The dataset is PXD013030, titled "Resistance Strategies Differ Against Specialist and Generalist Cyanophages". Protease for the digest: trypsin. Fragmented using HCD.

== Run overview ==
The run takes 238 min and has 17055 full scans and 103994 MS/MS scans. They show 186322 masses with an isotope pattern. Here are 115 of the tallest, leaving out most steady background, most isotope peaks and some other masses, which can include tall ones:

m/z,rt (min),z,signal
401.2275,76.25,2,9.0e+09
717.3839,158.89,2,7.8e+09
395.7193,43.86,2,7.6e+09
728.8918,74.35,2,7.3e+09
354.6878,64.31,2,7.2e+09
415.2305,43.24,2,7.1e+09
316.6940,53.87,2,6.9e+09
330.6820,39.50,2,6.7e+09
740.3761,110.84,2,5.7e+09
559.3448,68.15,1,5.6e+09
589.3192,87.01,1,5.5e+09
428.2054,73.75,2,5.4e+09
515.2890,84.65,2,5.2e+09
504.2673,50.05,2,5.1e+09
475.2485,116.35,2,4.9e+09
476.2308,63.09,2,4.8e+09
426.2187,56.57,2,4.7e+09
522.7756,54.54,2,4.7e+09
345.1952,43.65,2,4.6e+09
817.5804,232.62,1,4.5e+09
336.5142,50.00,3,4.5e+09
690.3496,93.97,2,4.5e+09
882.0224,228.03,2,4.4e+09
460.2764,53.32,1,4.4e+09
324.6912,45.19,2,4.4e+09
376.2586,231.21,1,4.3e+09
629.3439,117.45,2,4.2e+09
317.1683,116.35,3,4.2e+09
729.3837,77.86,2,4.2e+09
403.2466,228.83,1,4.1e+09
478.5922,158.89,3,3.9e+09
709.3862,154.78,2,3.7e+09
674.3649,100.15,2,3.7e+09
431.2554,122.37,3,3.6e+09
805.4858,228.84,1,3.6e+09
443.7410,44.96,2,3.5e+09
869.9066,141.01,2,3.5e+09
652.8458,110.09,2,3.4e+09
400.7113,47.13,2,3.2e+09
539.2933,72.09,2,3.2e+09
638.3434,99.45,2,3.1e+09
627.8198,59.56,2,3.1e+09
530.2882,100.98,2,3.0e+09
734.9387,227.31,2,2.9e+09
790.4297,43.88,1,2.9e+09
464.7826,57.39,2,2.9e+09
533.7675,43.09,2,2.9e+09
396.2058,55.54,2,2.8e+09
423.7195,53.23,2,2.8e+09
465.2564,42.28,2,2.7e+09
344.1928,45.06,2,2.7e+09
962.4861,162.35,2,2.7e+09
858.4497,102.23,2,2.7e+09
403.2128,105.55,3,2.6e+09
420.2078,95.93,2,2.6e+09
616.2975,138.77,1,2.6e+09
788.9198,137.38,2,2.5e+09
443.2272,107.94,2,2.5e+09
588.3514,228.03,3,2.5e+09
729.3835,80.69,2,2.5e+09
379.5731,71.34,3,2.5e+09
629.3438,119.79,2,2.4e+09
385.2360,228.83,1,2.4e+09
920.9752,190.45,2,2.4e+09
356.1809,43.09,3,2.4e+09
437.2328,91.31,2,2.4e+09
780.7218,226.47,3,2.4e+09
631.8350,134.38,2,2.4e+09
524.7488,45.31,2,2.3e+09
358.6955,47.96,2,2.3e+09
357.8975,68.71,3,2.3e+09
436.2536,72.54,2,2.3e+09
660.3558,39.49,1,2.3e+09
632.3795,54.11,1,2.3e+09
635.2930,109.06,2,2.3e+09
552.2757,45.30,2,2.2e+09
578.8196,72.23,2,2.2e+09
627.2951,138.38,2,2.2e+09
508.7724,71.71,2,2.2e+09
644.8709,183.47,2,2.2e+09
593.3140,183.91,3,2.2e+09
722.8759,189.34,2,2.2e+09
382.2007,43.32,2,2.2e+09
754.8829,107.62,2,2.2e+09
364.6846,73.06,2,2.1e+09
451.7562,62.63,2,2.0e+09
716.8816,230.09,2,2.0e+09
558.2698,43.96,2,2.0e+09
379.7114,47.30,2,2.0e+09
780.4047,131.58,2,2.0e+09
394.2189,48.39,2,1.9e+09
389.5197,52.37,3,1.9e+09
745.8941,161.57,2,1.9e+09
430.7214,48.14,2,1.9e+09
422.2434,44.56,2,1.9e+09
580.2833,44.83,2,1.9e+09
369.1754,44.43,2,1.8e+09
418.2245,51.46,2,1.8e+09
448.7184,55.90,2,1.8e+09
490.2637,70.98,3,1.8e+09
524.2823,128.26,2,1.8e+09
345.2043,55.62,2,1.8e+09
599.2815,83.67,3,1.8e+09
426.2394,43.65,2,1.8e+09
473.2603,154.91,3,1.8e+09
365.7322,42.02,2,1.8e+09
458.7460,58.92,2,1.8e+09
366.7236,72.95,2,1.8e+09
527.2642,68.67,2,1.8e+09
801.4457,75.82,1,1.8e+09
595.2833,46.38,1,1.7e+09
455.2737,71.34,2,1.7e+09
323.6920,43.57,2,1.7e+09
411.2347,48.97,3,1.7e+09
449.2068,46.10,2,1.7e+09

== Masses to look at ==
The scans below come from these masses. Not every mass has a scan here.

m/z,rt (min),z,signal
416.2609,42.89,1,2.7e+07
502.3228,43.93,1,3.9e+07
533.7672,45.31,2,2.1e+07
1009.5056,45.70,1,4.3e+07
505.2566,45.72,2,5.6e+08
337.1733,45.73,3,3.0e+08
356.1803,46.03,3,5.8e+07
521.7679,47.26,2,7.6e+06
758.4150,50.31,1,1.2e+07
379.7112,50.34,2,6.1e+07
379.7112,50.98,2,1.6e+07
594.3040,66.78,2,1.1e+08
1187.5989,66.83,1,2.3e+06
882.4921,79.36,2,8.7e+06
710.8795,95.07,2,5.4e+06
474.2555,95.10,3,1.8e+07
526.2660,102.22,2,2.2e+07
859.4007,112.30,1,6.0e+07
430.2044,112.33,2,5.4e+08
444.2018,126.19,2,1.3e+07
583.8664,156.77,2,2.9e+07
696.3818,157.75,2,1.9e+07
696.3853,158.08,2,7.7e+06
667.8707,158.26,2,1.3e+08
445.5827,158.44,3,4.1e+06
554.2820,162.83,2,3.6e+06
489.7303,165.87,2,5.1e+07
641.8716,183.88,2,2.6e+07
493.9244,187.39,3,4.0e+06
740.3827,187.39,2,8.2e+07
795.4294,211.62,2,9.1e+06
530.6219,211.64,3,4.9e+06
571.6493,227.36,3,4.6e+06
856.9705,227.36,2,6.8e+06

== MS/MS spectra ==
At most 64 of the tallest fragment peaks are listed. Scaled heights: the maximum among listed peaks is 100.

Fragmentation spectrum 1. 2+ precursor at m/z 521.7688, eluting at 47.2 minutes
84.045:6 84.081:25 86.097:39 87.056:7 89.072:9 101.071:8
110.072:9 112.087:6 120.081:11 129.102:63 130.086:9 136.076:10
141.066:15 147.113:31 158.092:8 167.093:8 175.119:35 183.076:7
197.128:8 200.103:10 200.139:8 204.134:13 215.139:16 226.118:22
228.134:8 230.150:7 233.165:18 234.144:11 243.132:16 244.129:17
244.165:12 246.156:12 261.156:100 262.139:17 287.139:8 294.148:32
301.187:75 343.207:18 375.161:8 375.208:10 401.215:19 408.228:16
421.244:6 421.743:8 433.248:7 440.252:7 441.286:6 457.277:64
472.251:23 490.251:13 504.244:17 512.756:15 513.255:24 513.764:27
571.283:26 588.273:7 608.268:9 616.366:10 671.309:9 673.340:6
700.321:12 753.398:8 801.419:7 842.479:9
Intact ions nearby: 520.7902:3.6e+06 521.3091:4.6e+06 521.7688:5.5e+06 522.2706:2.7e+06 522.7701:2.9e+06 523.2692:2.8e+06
Matched peaks: {"immonium E-H2O": 84.05, "immonium L/I": 86.10, "immonium R-NH3": 112.09, "y1-NH3": 158.09, "y1": 175.12, "y2": 246.16, "y3": 343.21, "y4": 472.25, "parent-H2O++": 512.76, "parent-NH3++": 513.26, "b5": 571.28, "b6": 700.32}
Peptide matches:
* RDAIDEPAR: 0.99

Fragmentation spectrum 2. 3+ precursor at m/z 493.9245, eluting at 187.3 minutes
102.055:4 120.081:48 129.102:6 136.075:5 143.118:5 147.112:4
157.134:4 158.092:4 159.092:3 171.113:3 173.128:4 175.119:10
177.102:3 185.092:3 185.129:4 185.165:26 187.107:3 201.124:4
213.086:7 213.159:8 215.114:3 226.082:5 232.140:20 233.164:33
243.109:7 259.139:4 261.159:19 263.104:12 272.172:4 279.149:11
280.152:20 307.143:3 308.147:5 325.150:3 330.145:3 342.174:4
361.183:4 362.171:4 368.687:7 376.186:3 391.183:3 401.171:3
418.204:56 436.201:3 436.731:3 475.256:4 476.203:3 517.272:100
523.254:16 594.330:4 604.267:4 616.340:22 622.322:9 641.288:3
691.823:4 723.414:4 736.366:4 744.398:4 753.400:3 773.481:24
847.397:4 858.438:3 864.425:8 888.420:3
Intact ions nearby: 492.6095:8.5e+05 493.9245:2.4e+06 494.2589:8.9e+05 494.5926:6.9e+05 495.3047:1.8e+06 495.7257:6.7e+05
Matched peaks: {"immonium E": 102.06, "immonium F": 120.08, "y1-NH3": 158.09, "y1": 175.12, "y2-NH3": 215.11, "y2": 232.14, "a2": 233.16, "internal NQ": 243.11, "y5++": 259.14, "b2": 261.16, "internal FD": 263.10, "internal VNQ": 342.17, "y3": 361.18, "internal FDV": 362.17, "internal LFD": 376.19, "y4": 418.20, "internal LFDV": 475.26, "y5": 517.27, "b4": 523.25, "a5": 594.33, "y6": 616.34, "b5": 622.32, "b6": 736.37, "y7": 744.40, "b7-NH3": 847.40, "y8": 858.44, "b7": 864.43}
Peptide matches:
* FLFDVNQVVGEGR: 0.99

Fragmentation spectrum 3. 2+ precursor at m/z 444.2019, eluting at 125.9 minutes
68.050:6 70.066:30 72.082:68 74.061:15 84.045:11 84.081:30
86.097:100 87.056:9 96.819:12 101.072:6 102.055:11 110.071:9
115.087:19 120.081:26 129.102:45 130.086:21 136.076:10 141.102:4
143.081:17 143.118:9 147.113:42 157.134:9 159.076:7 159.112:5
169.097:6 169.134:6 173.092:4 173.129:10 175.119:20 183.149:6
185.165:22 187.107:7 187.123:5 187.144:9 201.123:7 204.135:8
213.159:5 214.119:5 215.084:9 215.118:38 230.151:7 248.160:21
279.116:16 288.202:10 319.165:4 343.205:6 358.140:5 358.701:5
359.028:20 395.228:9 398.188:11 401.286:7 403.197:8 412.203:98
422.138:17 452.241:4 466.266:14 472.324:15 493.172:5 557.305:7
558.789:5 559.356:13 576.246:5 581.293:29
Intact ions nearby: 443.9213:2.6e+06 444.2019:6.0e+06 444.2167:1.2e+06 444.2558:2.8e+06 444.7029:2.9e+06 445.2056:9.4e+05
Matched peaks: {"immonium T": 74.06, "immonium K-NH3": 84.08, "immonium F": 120.08, "y1-H2O": 129.10, "y1-NH3": 130.09, "y1": 147.11, "y2-H2O": 230.15, "y2": 248.16, "a2": 279.12, "y3": 395.23, "b3": 422.14, "y4": 466.27, "b4": 493.17, "y5": 581.29}
Peptide matches:
* [Formyl]-MFDAFTK: 0.90

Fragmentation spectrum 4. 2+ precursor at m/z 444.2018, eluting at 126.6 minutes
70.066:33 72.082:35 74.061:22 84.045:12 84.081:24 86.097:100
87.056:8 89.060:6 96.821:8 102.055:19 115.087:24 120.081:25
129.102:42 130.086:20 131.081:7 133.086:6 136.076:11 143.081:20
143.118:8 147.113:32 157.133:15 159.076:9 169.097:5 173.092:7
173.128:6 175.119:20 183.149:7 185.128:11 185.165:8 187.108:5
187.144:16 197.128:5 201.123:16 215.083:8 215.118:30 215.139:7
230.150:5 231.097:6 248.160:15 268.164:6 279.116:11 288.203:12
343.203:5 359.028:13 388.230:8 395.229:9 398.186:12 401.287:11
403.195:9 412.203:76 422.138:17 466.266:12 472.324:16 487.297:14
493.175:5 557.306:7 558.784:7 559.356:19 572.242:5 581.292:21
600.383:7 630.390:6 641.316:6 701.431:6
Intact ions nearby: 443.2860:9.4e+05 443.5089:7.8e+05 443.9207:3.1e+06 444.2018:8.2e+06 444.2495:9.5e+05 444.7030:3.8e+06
The same precursor as scan 3. Shared peaks include that scan's b3, b4, y1, y2, y3, y4 and y5.
Matched peaks: {"immonium T": 74.06, "immonium K-NH3": 84.08, "immonium F": 120.08, "y1-H2O": 129.10, "y1-NH3": 130.09, "y1": 147.11, "y2-H2O": 230.15, "y2": 248.16, "a2": 279.12, "y3": 395.23, "b3": 422.14, "y4": 466.27, "b4": 493.18, "y5": 581.29}
Peptide matches:
* [Formyl]-MFDAFTK: 0.90

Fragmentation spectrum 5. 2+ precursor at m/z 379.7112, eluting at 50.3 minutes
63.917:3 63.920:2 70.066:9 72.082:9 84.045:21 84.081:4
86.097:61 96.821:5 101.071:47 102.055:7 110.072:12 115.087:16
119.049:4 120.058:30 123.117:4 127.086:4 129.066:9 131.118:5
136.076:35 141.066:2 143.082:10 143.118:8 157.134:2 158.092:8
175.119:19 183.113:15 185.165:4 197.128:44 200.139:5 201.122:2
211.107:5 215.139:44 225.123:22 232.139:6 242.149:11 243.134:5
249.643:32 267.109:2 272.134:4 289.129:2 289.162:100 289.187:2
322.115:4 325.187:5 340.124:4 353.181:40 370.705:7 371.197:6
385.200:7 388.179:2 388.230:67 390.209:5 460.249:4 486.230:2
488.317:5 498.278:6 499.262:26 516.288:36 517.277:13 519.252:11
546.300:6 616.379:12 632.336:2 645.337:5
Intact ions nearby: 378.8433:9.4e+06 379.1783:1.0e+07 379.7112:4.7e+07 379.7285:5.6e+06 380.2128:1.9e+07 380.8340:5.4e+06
Matched peaks: {"immonium V": 72.08, "immonium E-H2O": 84.05, "immonium L/I": 86.10, "immonium Q": 101.07, "a1": 102.06, "y1-NH3": 158.09, "y1": 175.12, "a2": 215.14, "b2-H2O": 225.12, "y2": 232.14, "internal LQ": 242.15, "b2": 243.13, "y3-NH3": 272.13, "y3": 289.16, "b3-H2O": 353.18, "parent-H2O++": 370.71, "y4": 388.23, "y5-NH3": 499.26, "y5": 516.29}
Peptide matches:
* ELQVGGR: 0.99

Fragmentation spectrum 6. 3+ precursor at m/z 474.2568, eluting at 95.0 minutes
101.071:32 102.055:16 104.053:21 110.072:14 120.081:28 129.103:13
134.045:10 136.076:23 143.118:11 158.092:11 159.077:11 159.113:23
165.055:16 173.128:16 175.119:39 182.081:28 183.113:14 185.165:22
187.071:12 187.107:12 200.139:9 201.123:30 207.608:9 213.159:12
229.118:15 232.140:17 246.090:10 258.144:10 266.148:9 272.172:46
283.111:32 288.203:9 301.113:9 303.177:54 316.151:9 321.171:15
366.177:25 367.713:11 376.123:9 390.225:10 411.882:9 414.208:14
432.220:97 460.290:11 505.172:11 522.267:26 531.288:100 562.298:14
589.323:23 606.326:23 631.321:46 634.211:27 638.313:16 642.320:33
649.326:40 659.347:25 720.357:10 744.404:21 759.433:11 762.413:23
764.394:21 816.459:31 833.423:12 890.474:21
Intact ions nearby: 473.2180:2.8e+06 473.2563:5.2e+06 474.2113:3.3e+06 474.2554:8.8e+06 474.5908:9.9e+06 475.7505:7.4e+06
Matched peaks: {"immonium Q": 101.07, "immonium E": 102.06, "immonium H": 110.07, "y1-NH3": 158.09, "internal VS-CO": 159.11, "y1": 175.12, "internal VS": 187.11, "a2": 201.12, "y4-H2O++": 207.61, "b2": 229.12, "y2": 232.14, "y5++": 266.15, "y3": 303.18, "y6-H2O++": 321.17, "b3": 366.18, "y4-H2O": 414.21, "y4": 432.22, "y5": 531.29, "b5": 562.30, "b6-H2O": 631.32, "y6-NH3": 642.32, "b6": 649.33, "y6": 659.35, "b7-H2O": 744.40, "b7": 762.41, "b8": 890.47}
Peptide matches:
* LDHPVSLQVEAGR: 0.99
Likely co-fragmented peptide: MGGLETAIR (2+), giving b3 246.09, y2 288.20, y4 460.29, y7 759.43, y8 816.46

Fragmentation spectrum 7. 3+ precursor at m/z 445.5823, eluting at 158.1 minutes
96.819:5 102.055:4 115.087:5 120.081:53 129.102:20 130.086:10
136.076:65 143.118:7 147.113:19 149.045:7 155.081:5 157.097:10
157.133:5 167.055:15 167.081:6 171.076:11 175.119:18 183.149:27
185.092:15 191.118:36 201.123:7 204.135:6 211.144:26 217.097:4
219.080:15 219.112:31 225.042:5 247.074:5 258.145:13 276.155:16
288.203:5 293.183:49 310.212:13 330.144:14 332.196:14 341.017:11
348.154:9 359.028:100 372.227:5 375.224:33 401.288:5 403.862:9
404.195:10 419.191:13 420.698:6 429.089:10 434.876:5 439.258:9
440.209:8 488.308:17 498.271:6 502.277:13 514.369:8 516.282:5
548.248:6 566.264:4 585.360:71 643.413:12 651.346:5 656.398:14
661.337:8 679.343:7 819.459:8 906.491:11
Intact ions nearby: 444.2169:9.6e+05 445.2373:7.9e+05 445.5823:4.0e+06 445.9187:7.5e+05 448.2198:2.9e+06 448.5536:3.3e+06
Matched peaks: {"immonium E": 102.06, "immonium F": 120.08, "y1-H2O": 129.10, "y1-NH3": 130.09, "immonium Y": 136.08, "y1": 147.11, "internal PS-CO": 157.10, "internal PS-H2O": 167.08, "internal LP-CO": 183.15, "internal PS": 185.09, "a2": 191.12, "internal LP": 211.14, "b2": 219.11, "y2-H2O": 258.15, "y2": 276.16, "y5++": 293.18, "internal PIV": 310.21, "internal PSY-H2O": 330.14, "b3": 332.20, "internal PSY": 348.15, "y3": 375.22, "internal PSYA": 419.19, "y4": 488.31, "b5-H2O": 498.27, "y9++": 502.28, "b5": 516.28, "y5": 585.36, "a6": 651.35, "y6": 656.40, "b6-H2O": 661.34, "b6": 679.34, "y7": 819.46, "y8": 906.49}
Peptide matches:
* AFLPSYAPIVEK: 0.99

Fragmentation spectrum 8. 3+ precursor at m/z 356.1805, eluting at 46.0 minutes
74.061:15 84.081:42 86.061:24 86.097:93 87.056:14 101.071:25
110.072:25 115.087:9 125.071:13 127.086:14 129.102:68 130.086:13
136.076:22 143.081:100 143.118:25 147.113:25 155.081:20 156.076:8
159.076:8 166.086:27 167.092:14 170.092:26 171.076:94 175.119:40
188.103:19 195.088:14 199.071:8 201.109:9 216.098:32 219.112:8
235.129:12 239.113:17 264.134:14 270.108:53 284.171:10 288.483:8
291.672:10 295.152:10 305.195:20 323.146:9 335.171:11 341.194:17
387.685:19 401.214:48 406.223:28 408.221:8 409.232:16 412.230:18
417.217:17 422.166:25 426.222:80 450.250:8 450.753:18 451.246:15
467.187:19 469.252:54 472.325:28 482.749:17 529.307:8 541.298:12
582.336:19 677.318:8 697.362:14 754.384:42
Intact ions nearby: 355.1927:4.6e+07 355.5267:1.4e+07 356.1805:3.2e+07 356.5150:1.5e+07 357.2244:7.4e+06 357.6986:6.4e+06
Matched peaks: no assignments
Peptide matches: not identified

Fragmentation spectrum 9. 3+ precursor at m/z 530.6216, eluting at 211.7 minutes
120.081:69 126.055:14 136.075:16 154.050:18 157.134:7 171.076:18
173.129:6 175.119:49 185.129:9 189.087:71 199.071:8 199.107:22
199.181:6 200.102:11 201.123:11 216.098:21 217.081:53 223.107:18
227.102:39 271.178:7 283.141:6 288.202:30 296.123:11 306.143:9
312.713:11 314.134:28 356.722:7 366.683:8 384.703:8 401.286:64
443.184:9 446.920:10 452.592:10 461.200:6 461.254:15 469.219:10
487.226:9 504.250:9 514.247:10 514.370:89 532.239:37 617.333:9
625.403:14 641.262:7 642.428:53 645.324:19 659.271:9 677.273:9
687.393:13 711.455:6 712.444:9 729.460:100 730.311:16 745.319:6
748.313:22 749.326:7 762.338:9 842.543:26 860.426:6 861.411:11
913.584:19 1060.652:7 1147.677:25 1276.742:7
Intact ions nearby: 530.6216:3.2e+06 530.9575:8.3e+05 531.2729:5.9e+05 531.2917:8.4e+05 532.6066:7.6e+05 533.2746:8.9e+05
Matched peaks: {"immonium F": 120.08, "internal AL-CO": 157.13, "internal LS-CO": 173.13, "y1": 175.12, "internal AL": 185.13, "a2": 189.09, "b2-H2O": 199.07, "internal EP-CO": 199.11, "internal LS": 201.12, "internal SQ": 216.10, "b2": 217.08, "internal EP": 227.10, "y2-NH3": 271.18, "y2": 288.20, "b3-H2O": 296.12, "internal SFA": 306.14, "b3": 314.13, "y6-NH3++": 356.72, "y3": 401.29, "internal PESF": 461.20, "y4": 514.37, "internal PESFA": 532.24, "y5-NH3": 625.40, "y5": 642.43, "internal PESFAL": 645.32, "b6-H2O": 659.27, "b6": 677.27, "y12++": 687.39, "y6-H2O": 711.46, "y6": 729.46, "b7": 748.31, "y7": 842.54, "y8": 913.58, "y9": 1060.65, "y10": 1147.68}
Peptide matches:
* SEPESFALSQLILR: 0.99

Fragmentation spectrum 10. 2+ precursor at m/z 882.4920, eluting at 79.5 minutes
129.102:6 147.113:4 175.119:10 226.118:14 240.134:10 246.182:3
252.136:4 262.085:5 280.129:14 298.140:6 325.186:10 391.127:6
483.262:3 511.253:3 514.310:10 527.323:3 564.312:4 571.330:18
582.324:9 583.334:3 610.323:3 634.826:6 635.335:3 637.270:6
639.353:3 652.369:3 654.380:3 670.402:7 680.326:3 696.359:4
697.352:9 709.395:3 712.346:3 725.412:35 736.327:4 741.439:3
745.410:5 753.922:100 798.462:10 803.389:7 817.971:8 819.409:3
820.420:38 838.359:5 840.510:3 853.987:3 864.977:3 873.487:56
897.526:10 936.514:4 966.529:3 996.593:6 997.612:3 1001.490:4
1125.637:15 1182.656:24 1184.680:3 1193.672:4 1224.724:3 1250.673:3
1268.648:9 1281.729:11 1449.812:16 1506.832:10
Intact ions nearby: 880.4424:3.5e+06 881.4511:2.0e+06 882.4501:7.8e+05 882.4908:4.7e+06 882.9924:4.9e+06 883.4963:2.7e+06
Matched peaks: no assignments
Peptide matches: no reliable match

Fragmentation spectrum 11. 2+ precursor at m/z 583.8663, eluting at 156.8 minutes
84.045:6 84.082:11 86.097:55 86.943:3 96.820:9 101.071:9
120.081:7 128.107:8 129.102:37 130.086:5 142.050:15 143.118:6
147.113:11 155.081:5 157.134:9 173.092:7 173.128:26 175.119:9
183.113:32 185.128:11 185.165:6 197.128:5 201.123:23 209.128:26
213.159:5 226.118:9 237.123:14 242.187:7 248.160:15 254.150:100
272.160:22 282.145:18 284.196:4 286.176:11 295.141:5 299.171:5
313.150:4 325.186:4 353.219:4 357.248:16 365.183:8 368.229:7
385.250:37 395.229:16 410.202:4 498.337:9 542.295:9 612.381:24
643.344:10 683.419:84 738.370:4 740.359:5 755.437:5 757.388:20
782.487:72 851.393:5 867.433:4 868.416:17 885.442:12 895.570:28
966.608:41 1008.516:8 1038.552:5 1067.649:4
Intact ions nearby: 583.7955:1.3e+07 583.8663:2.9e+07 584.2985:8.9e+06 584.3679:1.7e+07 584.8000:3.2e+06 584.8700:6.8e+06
Matched peaks: {"immonium L/I": 86.10, "internal TA-H2O": 155.08, "internal AL-CO": 157.13, "internal TA": 173.09, "a2": 173.13, "y1": 175.12, "b2-H2O": 183.11, "internal AL": 185.13, "internal LV-CO": 185.17, "b2": 201.12, "internal LV": 213.16, "b3-H2O": 254.15, "b3": 272.16, "internal ALV": 284.20, "internal TAL": 286.18, "internal ANL": 299.17, "internal NLP": 325.19, "y3-NH3": 368.23, "y4": 498.34, "y5": 612.38, "y6": 683.42, "y8": 895.57, "y9": 966.61, "y10": 1067.65}
Peptide matches:
* VTALVANLPIR: 0.99

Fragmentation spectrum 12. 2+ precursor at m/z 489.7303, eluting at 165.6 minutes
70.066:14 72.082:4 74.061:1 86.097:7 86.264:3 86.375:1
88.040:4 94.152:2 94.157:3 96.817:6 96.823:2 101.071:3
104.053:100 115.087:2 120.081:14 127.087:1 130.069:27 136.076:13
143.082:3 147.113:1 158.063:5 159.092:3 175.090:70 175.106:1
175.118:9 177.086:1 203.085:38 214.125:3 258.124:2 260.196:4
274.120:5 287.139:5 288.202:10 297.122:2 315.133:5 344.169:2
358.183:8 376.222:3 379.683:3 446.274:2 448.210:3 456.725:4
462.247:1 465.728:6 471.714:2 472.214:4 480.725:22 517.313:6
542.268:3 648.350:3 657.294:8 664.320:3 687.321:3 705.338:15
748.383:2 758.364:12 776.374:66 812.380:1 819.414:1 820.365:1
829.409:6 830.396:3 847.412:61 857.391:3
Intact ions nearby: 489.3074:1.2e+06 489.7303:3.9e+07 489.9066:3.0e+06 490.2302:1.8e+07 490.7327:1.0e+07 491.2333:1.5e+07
Matched peaks: no assignments
Peptide matches: no reliable match

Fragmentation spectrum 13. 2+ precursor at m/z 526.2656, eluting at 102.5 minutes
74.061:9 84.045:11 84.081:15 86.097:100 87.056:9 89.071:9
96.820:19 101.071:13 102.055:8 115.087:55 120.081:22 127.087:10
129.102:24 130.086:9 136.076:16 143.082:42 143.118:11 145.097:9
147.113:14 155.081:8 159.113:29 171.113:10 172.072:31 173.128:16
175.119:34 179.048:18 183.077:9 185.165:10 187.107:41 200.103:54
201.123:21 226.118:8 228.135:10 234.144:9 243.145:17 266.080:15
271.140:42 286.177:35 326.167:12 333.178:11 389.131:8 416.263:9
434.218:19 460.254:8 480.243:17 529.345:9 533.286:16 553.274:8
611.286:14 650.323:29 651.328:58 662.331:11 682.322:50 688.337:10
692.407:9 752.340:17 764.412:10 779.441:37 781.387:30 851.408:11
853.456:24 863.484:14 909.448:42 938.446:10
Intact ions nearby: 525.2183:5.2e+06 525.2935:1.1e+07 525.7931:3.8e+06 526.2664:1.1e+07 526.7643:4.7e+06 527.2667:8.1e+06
Matched peaks: {"immonium E-H2O": 84.05, "immonium K-NH3": 84.08, "immonium E": 102.06, "a2": 115.09, "immonium F": 120.08, "y1-H2O": 129.10, "y1-NH3": 130.09, "b2": 143.08, "y1": 147.11, "b3": 200.10, "internal GAV": 228.14, "a4": 243.15, "b4": 271.14, "y3": 333.18, "y4": 480.24, "y5": 611.29, "y6": 682.32, "y7": 781.39, "y9": 909.45}
Peptide matches:
* AAGAVAMFGEK: 0.99

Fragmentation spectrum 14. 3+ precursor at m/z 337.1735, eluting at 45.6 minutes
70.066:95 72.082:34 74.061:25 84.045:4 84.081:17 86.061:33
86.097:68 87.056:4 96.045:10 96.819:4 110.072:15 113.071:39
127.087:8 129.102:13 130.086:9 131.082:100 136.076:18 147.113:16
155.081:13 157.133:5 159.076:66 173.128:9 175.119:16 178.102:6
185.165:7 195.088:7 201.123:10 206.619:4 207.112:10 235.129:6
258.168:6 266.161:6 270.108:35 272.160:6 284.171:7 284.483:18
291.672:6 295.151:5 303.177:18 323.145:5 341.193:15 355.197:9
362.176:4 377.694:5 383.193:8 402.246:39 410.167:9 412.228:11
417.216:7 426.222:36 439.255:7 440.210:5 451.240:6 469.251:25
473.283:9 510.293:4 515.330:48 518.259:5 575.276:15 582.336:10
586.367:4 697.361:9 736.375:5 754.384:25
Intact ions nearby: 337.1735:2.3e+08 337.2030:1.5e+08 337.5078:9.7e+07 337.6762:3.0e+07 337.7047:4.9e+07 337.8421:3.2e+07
Matched peaks: {"immonium P": 70.07, "y1++": 74.06, "immonium K-NH3": 84.08, "immonium L/I": 86.10, "immonium H": 110.07, "internal PG-CO": 127.09, "y1-H2O": 129.10, "y1-NH3": 130.09, "a2": 131.08, "y1": 147.11, "internal PG": 155.08, "b2": 159.08, "internal GH": 195.09, "y4++": 206.62, "y5++": 235.13, "y2-H2O": 266.16, "internal PGD": 270.11, "y2": 284.17, "y9+++": 284.48, "y6++": 291.67, "internal GAGH": 323.15, "y3": 341.19, "y8++": 377.69, "internal PGDL": 383.19, "b5-H2O": 410.17, "y4": 412.23, "y9-H2O++": 417.22, "y9++": 426.22, "y5": 469.25, "y6": 582.34, "y7": 697.36, "y8-H2O": 736.38, "y8": 754.38}
Peptide matches:
* GTPGDLGAGHK: 0.99

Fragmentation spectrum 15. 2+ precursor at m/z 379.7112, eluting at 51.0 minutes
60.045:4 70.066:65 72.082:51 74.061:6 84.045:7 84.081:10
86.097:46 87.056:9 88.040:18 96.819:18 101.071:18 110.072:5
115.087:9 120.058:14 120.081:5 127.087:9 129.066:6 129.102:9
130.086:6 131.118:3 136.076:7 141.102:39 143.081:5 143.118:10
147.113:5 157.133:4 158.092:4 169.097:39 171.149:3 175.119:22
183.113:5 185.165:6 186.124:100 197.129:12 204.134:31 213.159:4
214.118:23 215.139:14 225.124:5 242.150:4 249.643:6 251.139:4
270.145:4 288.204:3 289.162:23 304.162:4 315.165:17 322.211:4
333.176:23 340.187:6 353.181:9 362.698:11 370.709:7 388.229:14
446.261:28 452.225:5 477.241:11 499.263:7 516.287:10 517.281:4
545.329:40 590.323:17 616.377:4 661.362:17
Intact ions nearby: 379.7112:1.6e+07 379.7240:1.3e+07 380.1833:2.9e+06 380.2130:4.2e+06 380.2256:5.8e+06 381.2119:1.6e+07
The same precursor as scan 5. The peaks in common include that scan's y1, y3, y4 and y5.
Matched peaks: {"immonium V": 72.08, "immonium E-H2O": 84.05, "immonium L/I": 86.10, "immonium Q": 101.07, "y1-NH3": 158.09, "y1": 175.12, "internal VGG": 214.12, "a2": 215.14, "b2-H2O": 225.12, "y3": 289.16, "b3-H2O": 353.18, "parent-H2O++": 370.71, "y4": 388.23, "y5-NH3": 499.26, "y5": 516.29}
Peptide matches:
* ELQVGGR: 0.95

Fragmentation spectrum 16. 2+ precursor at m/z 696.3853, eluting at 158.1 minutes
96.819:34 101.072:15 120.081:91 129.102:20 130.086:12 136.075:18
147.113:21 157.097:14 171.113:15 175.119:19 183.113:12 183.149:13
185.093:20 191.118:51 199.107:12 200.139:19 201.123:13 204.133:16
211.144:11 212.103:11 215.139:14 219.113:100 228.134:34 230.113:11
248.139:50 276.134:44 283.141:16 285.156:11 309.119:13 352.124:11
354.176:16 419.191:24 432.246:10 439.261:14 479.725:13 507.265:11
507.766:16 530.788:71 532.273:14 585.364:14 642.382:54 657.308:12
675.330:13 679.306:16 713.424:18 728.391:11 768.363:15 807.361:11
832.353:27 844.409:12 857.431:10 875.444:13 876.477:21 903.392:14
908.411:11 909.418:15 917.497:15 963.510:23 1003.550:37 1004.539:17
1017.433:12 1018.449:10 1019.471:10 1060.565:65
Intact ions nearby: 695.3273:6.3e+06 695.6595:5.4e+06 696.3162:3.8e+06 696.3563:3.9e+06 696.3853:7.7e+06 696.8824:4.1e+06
Against scan 7, the neutral mass is about 57.03 Da heavier. The peaks in common include scan 7's b2 and y1. Moved by the same mass: scan 7's y3 to 432.25, y5 to 642.38, y6 to 713.42, y7 to 876.48, y8 to 963.51.
Matched peaks: {"immonium F": 120.08, "y1-H2O": 129.10, "y1-NH3": 130.09, "immonium Y": 136.08, "y1": 147.11, "a2": 191.12, "b2": 219.11, "internal PSYA": 419.19, "y3": 432.25, "y9++": 530.79, "y5": 642.38, "y6": 713.42, "y7": 876.48, "y8": 963.51, "y9": 1060.57}
Peptide matches:
* AFLPSYAPIVE[Carbamidomethyl]K: 0.75
* something unlisted: 0.25

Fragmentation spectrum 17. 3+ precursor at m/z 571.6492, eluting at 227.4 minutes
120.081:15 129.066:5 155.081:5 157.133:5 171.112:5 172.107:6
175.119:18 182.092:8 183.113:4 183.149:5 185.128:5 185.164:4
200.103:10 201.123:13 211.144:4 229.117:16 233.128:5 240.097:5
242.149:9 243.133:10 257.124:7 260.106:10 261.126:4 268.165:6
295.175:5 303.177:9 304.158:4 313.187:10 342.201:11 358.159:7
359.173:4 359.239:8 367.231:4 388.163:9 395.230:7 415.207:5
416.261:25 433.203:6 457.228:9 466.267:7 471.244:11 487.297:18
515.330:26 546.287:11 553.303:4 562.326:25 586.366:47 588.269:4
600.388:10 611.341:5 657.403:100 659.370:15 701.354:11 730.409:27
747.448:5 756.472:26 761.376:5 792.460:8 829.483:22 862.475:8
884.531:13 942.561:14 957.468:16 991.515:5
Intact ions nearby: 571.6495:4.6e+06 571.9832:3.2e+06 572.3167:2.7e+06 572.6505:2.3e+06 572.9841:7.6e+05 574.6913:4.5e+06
Matched peaks: {"internal VA": 171.11, "y1": 175.12, "a2": 201.12, "b2": 229.12, "internal LQ": 242.15, "internal LE": 243.13, "internal QQ": 257.12, "internal MQ": 260.11, "y2": 303.18, "b3": 342.20, "internal DLE": 358.16, "internal VMQ": 359.17, "internal MQQ": 388.16, "y3": 416.26, "internal DLEV": 457.23, "b4": 471.24, "y4": 515.33, "y5": 586.37, "y6": 657.40, "b6": 701.35, "y7": 756.47, "y8": 884.53, "b8": 957.47}
Peptide matches:
* LDLEVMQQVAAVLQR: 0.99

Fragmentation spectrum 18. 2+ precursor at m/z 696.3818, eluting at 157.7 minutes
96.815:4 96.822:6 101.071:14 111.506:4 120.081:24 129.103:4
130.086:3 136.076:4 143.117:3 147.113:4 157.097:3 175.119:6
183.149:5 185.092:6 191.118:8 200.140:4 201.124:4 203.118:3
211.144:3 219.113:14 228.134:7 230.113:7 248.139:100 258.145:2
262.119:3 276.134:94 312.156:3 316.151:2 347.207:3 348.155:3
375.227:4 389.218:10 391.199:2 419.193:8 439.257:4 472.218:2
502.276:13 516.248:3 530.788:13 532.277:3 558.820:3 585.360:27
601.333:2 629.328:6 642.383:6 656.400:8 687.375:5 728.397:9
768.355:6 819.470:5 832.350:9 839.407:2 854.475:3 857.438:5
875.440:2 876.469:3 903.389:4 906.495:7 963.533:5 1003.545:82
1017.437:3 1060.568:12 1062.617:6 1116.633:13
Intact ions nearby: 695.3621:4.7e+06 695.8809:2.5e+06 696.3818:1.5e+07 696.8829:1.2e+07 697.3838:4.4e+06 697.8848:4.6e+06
Against scan 7, this peptide measures about 57.02 Da heavier. The peaks in common include that scan's y1, y3, y5, y6, y7, y8 and y9++. Shifted by that mass: scan 7's b2 to 276.13, b3 to 389.22.
Matched peaks: {"a1": 101.07, "immonium F": 120.08, "y1-H2O": 129.10, "y1-NH3": 130.09, "immonium Y": 136.08, "y1": 147.11, "internal PS-CO": 157.10, "internal LP-CO": 183.15, "internal PS": 185.09, "internal LP": 211.14, "a2": 248.14, "y2-H2O": 258.15, "b2": 276.13, "internal PSY": 348.16, "y3": 375.23, "b3": 389.22, "internal PSYA": 419.19, "internal PIVE": 439.26, "y9++": 502.28, "internal PSYAP": 516.25, "y10++": 558.82, "y5": 585.36, "internal PSYAPI": 629.33, "y6": 656.40, "parent-H2O++": 687.38, "y7": 819.47, "y8": 906.50, "y9": 1003.55, "y10": 1116.63}
Peptide matches:
* [Carbamidomethyl]-AFLPSYAPIVEK: 0.60
* something unlisted: 0.40

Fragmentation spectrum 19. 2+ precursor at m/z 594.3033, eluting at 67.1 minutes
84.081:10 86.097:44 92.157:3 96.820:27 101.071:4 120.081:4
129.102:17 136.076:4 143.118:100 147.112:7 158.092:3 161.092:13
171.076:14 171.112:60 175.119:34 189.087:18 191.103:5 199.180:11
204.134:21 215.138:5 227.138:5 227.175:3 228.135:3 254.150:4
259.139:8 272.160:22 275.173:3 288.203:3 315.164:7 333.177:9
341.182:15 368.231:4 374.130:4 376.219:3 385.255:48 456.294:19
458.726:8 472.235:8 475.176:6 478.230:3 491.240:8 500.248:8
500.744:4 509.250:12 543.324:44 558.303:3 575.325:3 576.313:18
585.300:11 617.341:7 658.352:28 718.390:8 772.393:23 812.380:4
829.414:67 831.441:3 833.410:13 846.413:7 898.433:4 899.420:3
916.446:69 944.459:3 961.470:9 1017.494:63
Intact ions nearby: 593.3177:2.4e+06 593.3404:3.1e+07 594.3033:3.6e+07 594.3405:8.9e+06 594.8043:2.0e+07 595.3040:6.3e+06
Matched peaks: {"immonium L/I": 86.10, "a2": 143.12, "y1-NH3": 158.09, "internal TS-CO": 161.09, "internal TS-H2O": 171.08, "b2": 171.11, "y1": 175.12, "internal TS": 189.09, "internal IT": 215.14, "b3-H2O": 254.15, "b3": 272.16, "y2": 288.20, "b4-H2O": 341.18, "y3-NH3": 368.23, "internal SGND": 374.13, "y3": 385.26, "y4": 456.29, "y9++": 458.73, "y10-H2O++": 500.25, "y10++": 509.25, "y5": 543.32, "parent-H2O++": 585.30, "y6": 658.35, "y7": 772.39, "y8": 829.41, "y9-H2O": 898.43, "y9-NH3": 899.42, "y9": 916.45, "y10": 1017.49}
Peptide matches:
* GITSGNDSAPLR: 0.99

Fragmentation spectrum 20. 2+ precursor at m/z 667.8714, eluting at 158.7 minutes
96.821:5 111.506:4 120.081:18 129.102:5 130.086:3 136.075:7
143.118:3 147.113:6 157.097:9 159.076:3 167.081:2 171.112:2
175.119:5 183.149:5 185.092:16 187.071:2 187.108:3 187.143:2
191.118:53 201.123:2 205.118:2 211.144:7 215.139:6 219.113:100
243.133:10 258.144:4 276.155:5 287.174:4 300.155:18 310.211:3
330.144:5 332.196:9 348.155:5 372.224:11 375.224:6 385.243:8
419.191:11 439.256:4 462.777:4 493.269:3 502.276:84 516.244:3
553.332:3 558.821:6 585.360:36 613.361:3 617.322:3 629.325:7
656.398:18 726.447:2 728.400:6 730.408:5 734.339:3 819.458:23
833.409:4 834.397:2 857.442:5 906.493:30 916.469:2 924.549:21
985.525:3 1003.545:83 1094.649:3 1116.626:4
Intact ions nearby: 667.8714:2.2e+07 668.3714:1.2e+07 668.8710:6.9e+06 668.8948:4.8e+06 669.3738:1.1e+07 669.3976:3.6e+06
The same neutral mass as scan 7, at another charge. Shared peaks include that scan's y1, y2, y3, y5, y6, y7, y8 and y9++.
Matched peaks: {"immonium F": 120.08, "y1-H2O": 129.10, "y1-NH3": 130.09, "immonium Y": 136.08, "y1": 147.11, "internal PS-CO": 157.10, "internal PS-H2O": 167.08, "internal LP-CO": 183.15, "internal PS": 185.09, "a2": 191.12, "internal LP": 211.14, "b2": 219.11, "y2-H2O": 258.14, "y2": 276.16, "internal PIV": 310.21, "internal PSY-H2O": 330.14, "b3": 332.20, "internal PSY": 348.16, "y3": 375.22, "internal PSYA": 419.19, "internal PIVE": 439.26, "y9-H2O++": 493.27, "y9++": 502.28, "internal PSYAP": 516.24, "y10++": 558.82, "y5": 585.36, "internal PSYAPI": 629.33, "y6": 656.40, "y7": 819.46, "y8": 906.49, "y9": 1003.55, "y10": 1116.63}
Peptide matches:
* AFLPSYAPIVEK: 0.99

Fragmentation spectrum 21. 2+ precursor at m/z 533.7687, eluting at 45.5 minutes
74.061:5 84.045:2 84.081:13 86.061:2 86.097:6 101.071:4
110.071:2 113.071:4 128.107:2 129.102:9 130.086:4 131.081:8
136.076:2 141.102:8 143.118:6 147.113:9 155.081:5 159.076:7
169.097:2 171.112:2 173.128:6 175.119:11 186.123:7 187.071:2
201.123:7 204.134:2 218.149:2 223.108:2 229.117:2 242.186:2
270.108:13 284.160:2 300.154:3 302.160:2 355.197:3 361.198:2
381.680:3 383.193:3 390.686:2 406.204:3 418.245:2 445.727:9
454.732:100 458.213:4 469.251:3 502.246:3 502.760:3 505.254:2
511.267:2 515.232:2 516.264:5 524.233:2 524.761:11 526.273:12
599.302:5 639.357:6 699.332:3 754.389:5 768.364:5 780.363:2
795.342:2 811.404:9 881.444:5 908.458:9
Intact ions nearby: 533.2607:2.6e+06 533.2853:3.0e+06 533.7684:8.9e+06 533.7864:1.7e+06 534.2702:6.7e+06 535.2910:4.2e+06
Relative to scan 14, this peptide measures about 57.02 Da heavier. The peaks in common include that scan's b2 and y1. Shifted by that mass: that scan's y4 to 469.25, y5 to 526.27, y6 to 639.36, y7 to 754.39, y8 to 811.40.
Matched peaks: {"immonium T": 74.06, "immonium K-NH3": 84.08, "immonium L/I": 86.10, "immonium H": 110.07, "y1-H2O": 129.10, "y1-NH3": 130.09, "a2": 131.08, "internal LG-CO": 143.12, "y1": 147.11, "internal PG": 155.08, "b2": 159.08, "internal LG": 171.11, "internal DL-CO": 201.12, "internal DL": 229.12, "internal PGD": 270.11, "internal PGDL": 383.19, "y8++": 406.20, "y9-H2O++": 445.73, "y9++": 454.73, "y4": 469.25, "y10++": 505.25, "parent-H2O++": 524.76, "y5": 526.27, "y6": 639.36, "y7": 754.39, "y8": 811.40, "y9": 908.46}
Peptide matches:
* GTPGDLGAGH[Carbamidomethyl]K: 0.70
* something unlisted: 0.30

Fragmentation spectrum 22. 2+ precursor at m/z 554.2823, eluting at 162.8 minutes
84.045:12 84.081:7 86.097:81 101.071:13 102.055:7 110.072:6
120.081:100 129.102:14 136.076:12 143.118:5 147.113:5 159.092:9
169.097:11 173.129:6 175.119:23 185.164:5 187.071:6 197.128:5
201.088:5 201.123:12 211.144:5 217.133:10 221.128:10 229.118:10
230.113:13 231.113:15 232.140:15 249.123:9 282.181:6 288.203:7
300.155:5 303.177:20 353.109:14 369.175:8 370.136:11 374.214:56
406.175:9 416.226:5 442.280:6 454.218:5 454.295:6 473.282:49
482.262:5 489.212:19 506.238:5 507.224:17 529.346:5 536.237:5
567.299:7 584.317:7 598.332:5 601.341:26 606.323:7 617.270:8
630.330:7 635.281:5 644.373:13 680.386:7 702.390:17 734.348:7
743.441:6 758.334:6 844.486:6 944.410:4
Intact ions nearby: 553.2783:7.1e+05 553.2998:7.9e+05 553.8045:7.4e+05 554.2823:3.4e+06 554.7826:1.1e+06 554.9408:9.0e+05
Matched peaks: {"a1": 84.05, "immonium Q": 101.07, "immonium F": 120.08, "y1": 175.12, "internal FT-CO": 221.13, "internal TQ": 230.11, "a2": 231.11, "y2": 232.14, "internal FT": 249.12, "y3": 303.18, "y4": 374.21, "b3": 406.18, "y8-H2O++": 416.23, "y5": 473.28, "b4-H2O": 489.21, "b4": 507.22, "y6-NH3": 584.32, "y6": 601.34, "b5-H2O": 617.27, "b5": 635.28, "y7": 702.39, "b6": 734.35}
Peptide matches:
* [Gln->pyro-Glu]-QFFTQVAAGR: 0.99

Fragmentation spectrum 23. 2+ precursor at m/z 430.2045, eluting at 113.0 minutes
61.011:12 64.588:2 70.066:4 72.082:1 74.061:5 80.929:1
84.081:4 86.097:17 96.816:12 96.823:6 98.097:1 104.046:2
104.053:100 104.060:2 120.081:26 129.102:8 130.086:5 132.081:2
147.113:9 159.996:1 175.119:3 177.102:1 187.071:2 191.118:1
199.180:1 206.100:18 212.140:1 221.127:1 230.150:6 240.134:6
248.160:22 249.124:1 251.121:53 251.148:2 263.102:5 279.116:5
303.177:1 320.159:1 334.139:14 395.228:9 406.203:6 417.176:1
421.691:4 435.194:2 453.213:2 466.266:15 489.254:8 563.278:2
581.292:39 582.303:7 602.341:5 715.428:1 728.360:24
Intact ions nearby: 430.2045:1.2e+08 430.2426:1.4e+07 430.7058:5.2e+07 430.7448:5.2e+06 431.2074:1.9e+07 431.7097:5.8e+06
Relative to scan 4, the neutral mass is about 27.99 Da lighter. Shared peaks include scan 4's y1, y2, y3, y4 and y5.
Matched peaks: {"immonium T": 74.06, "immonium K-NH3": 84.08, "immonium M": 104.05, "immonium F": 120.08, "y1-H2O": 129.10, "y1-NH3": 130.09, "y1": 147.11, "internal DA": 187.07, "internal FT-CO": 221.13, "y2-H2O": 230.15, "y2": 248.16, "internal FT": 249.12, "a2": 251.12, "internal FD": 263.10, "b2": 279.12, "internal AFT": 320.16, "internal FDA": 334.14, "y3": 395.23, "parent-NH3++": 421.69, "y4": 466.27, "y5-H2O": 563.28, "y5": 581.29, "y6": 728.36}
Peptide matches:
* MFDAFTK: 0.99

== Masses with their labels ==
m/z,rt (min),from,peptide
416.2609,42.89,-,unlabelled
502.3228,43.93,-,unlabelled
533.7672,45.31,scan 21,GTPGDLGAGH[Carbamidomethyl]K (uncertain)
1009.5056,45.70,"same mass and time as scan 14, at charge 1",GTPGDLGAGHK
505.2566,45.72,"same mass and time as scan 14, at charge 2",GTPGDLGAGHK
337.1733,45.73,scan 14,GTPGDLGAGHK
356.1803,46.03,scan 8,unlabelled
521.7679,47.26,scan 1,RDAIDEPAR
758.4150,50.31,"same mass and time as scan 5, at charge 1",ELQVGGR
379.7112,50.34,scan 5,ELQVGGR
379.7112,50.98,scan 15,ELQVGGR
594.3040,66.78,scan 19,GITSGNDSAPLR
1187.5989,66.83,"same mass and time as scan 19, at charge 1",GITSGNDSAPLR
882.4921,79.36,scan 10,unlabelled
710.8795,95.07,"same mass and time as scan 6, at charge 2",LDHPVSLQVEAGR
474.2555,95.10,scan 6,LDHPVSLQVEAGR
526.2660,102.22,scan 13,AAGAVAMFGEK
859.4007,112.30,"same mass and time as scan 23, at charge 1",MFDAFTK
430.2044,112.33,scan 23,MFDAFTK
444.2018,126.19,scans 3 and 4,[Formyl]-MFDAFTK
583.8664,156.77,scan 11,VTALVANLPIR
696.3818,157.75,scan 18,[Carbamidomethyl]-AFLPSYAPIVEK (uncertain)
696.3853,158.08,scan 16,AFLPSYAPIVE[Carbamidomethyl]K (uncertain)
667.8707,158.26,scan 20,AFLPSYAPIVEK
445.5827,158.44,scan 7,AFLPSYAPIVEK
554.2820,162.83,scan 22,[Gln->pyro-Glu]-QFFTQVAAGR
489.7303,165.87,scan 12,unlabelled
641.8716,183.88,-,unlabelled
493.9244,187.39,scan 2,FLFDVNQVVGEGR
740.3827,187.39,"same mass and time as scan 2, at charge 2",FLFDVNQVVGEGR
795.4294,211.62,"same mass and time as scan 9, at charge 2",SEPESFALSQLILR
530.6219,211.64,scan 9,SEPESFALSQLILR
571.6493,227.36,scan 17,LDLEVMQQVAAVLQR
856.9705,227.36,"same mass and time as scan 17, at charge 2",LDLEVMQQVAAVLQR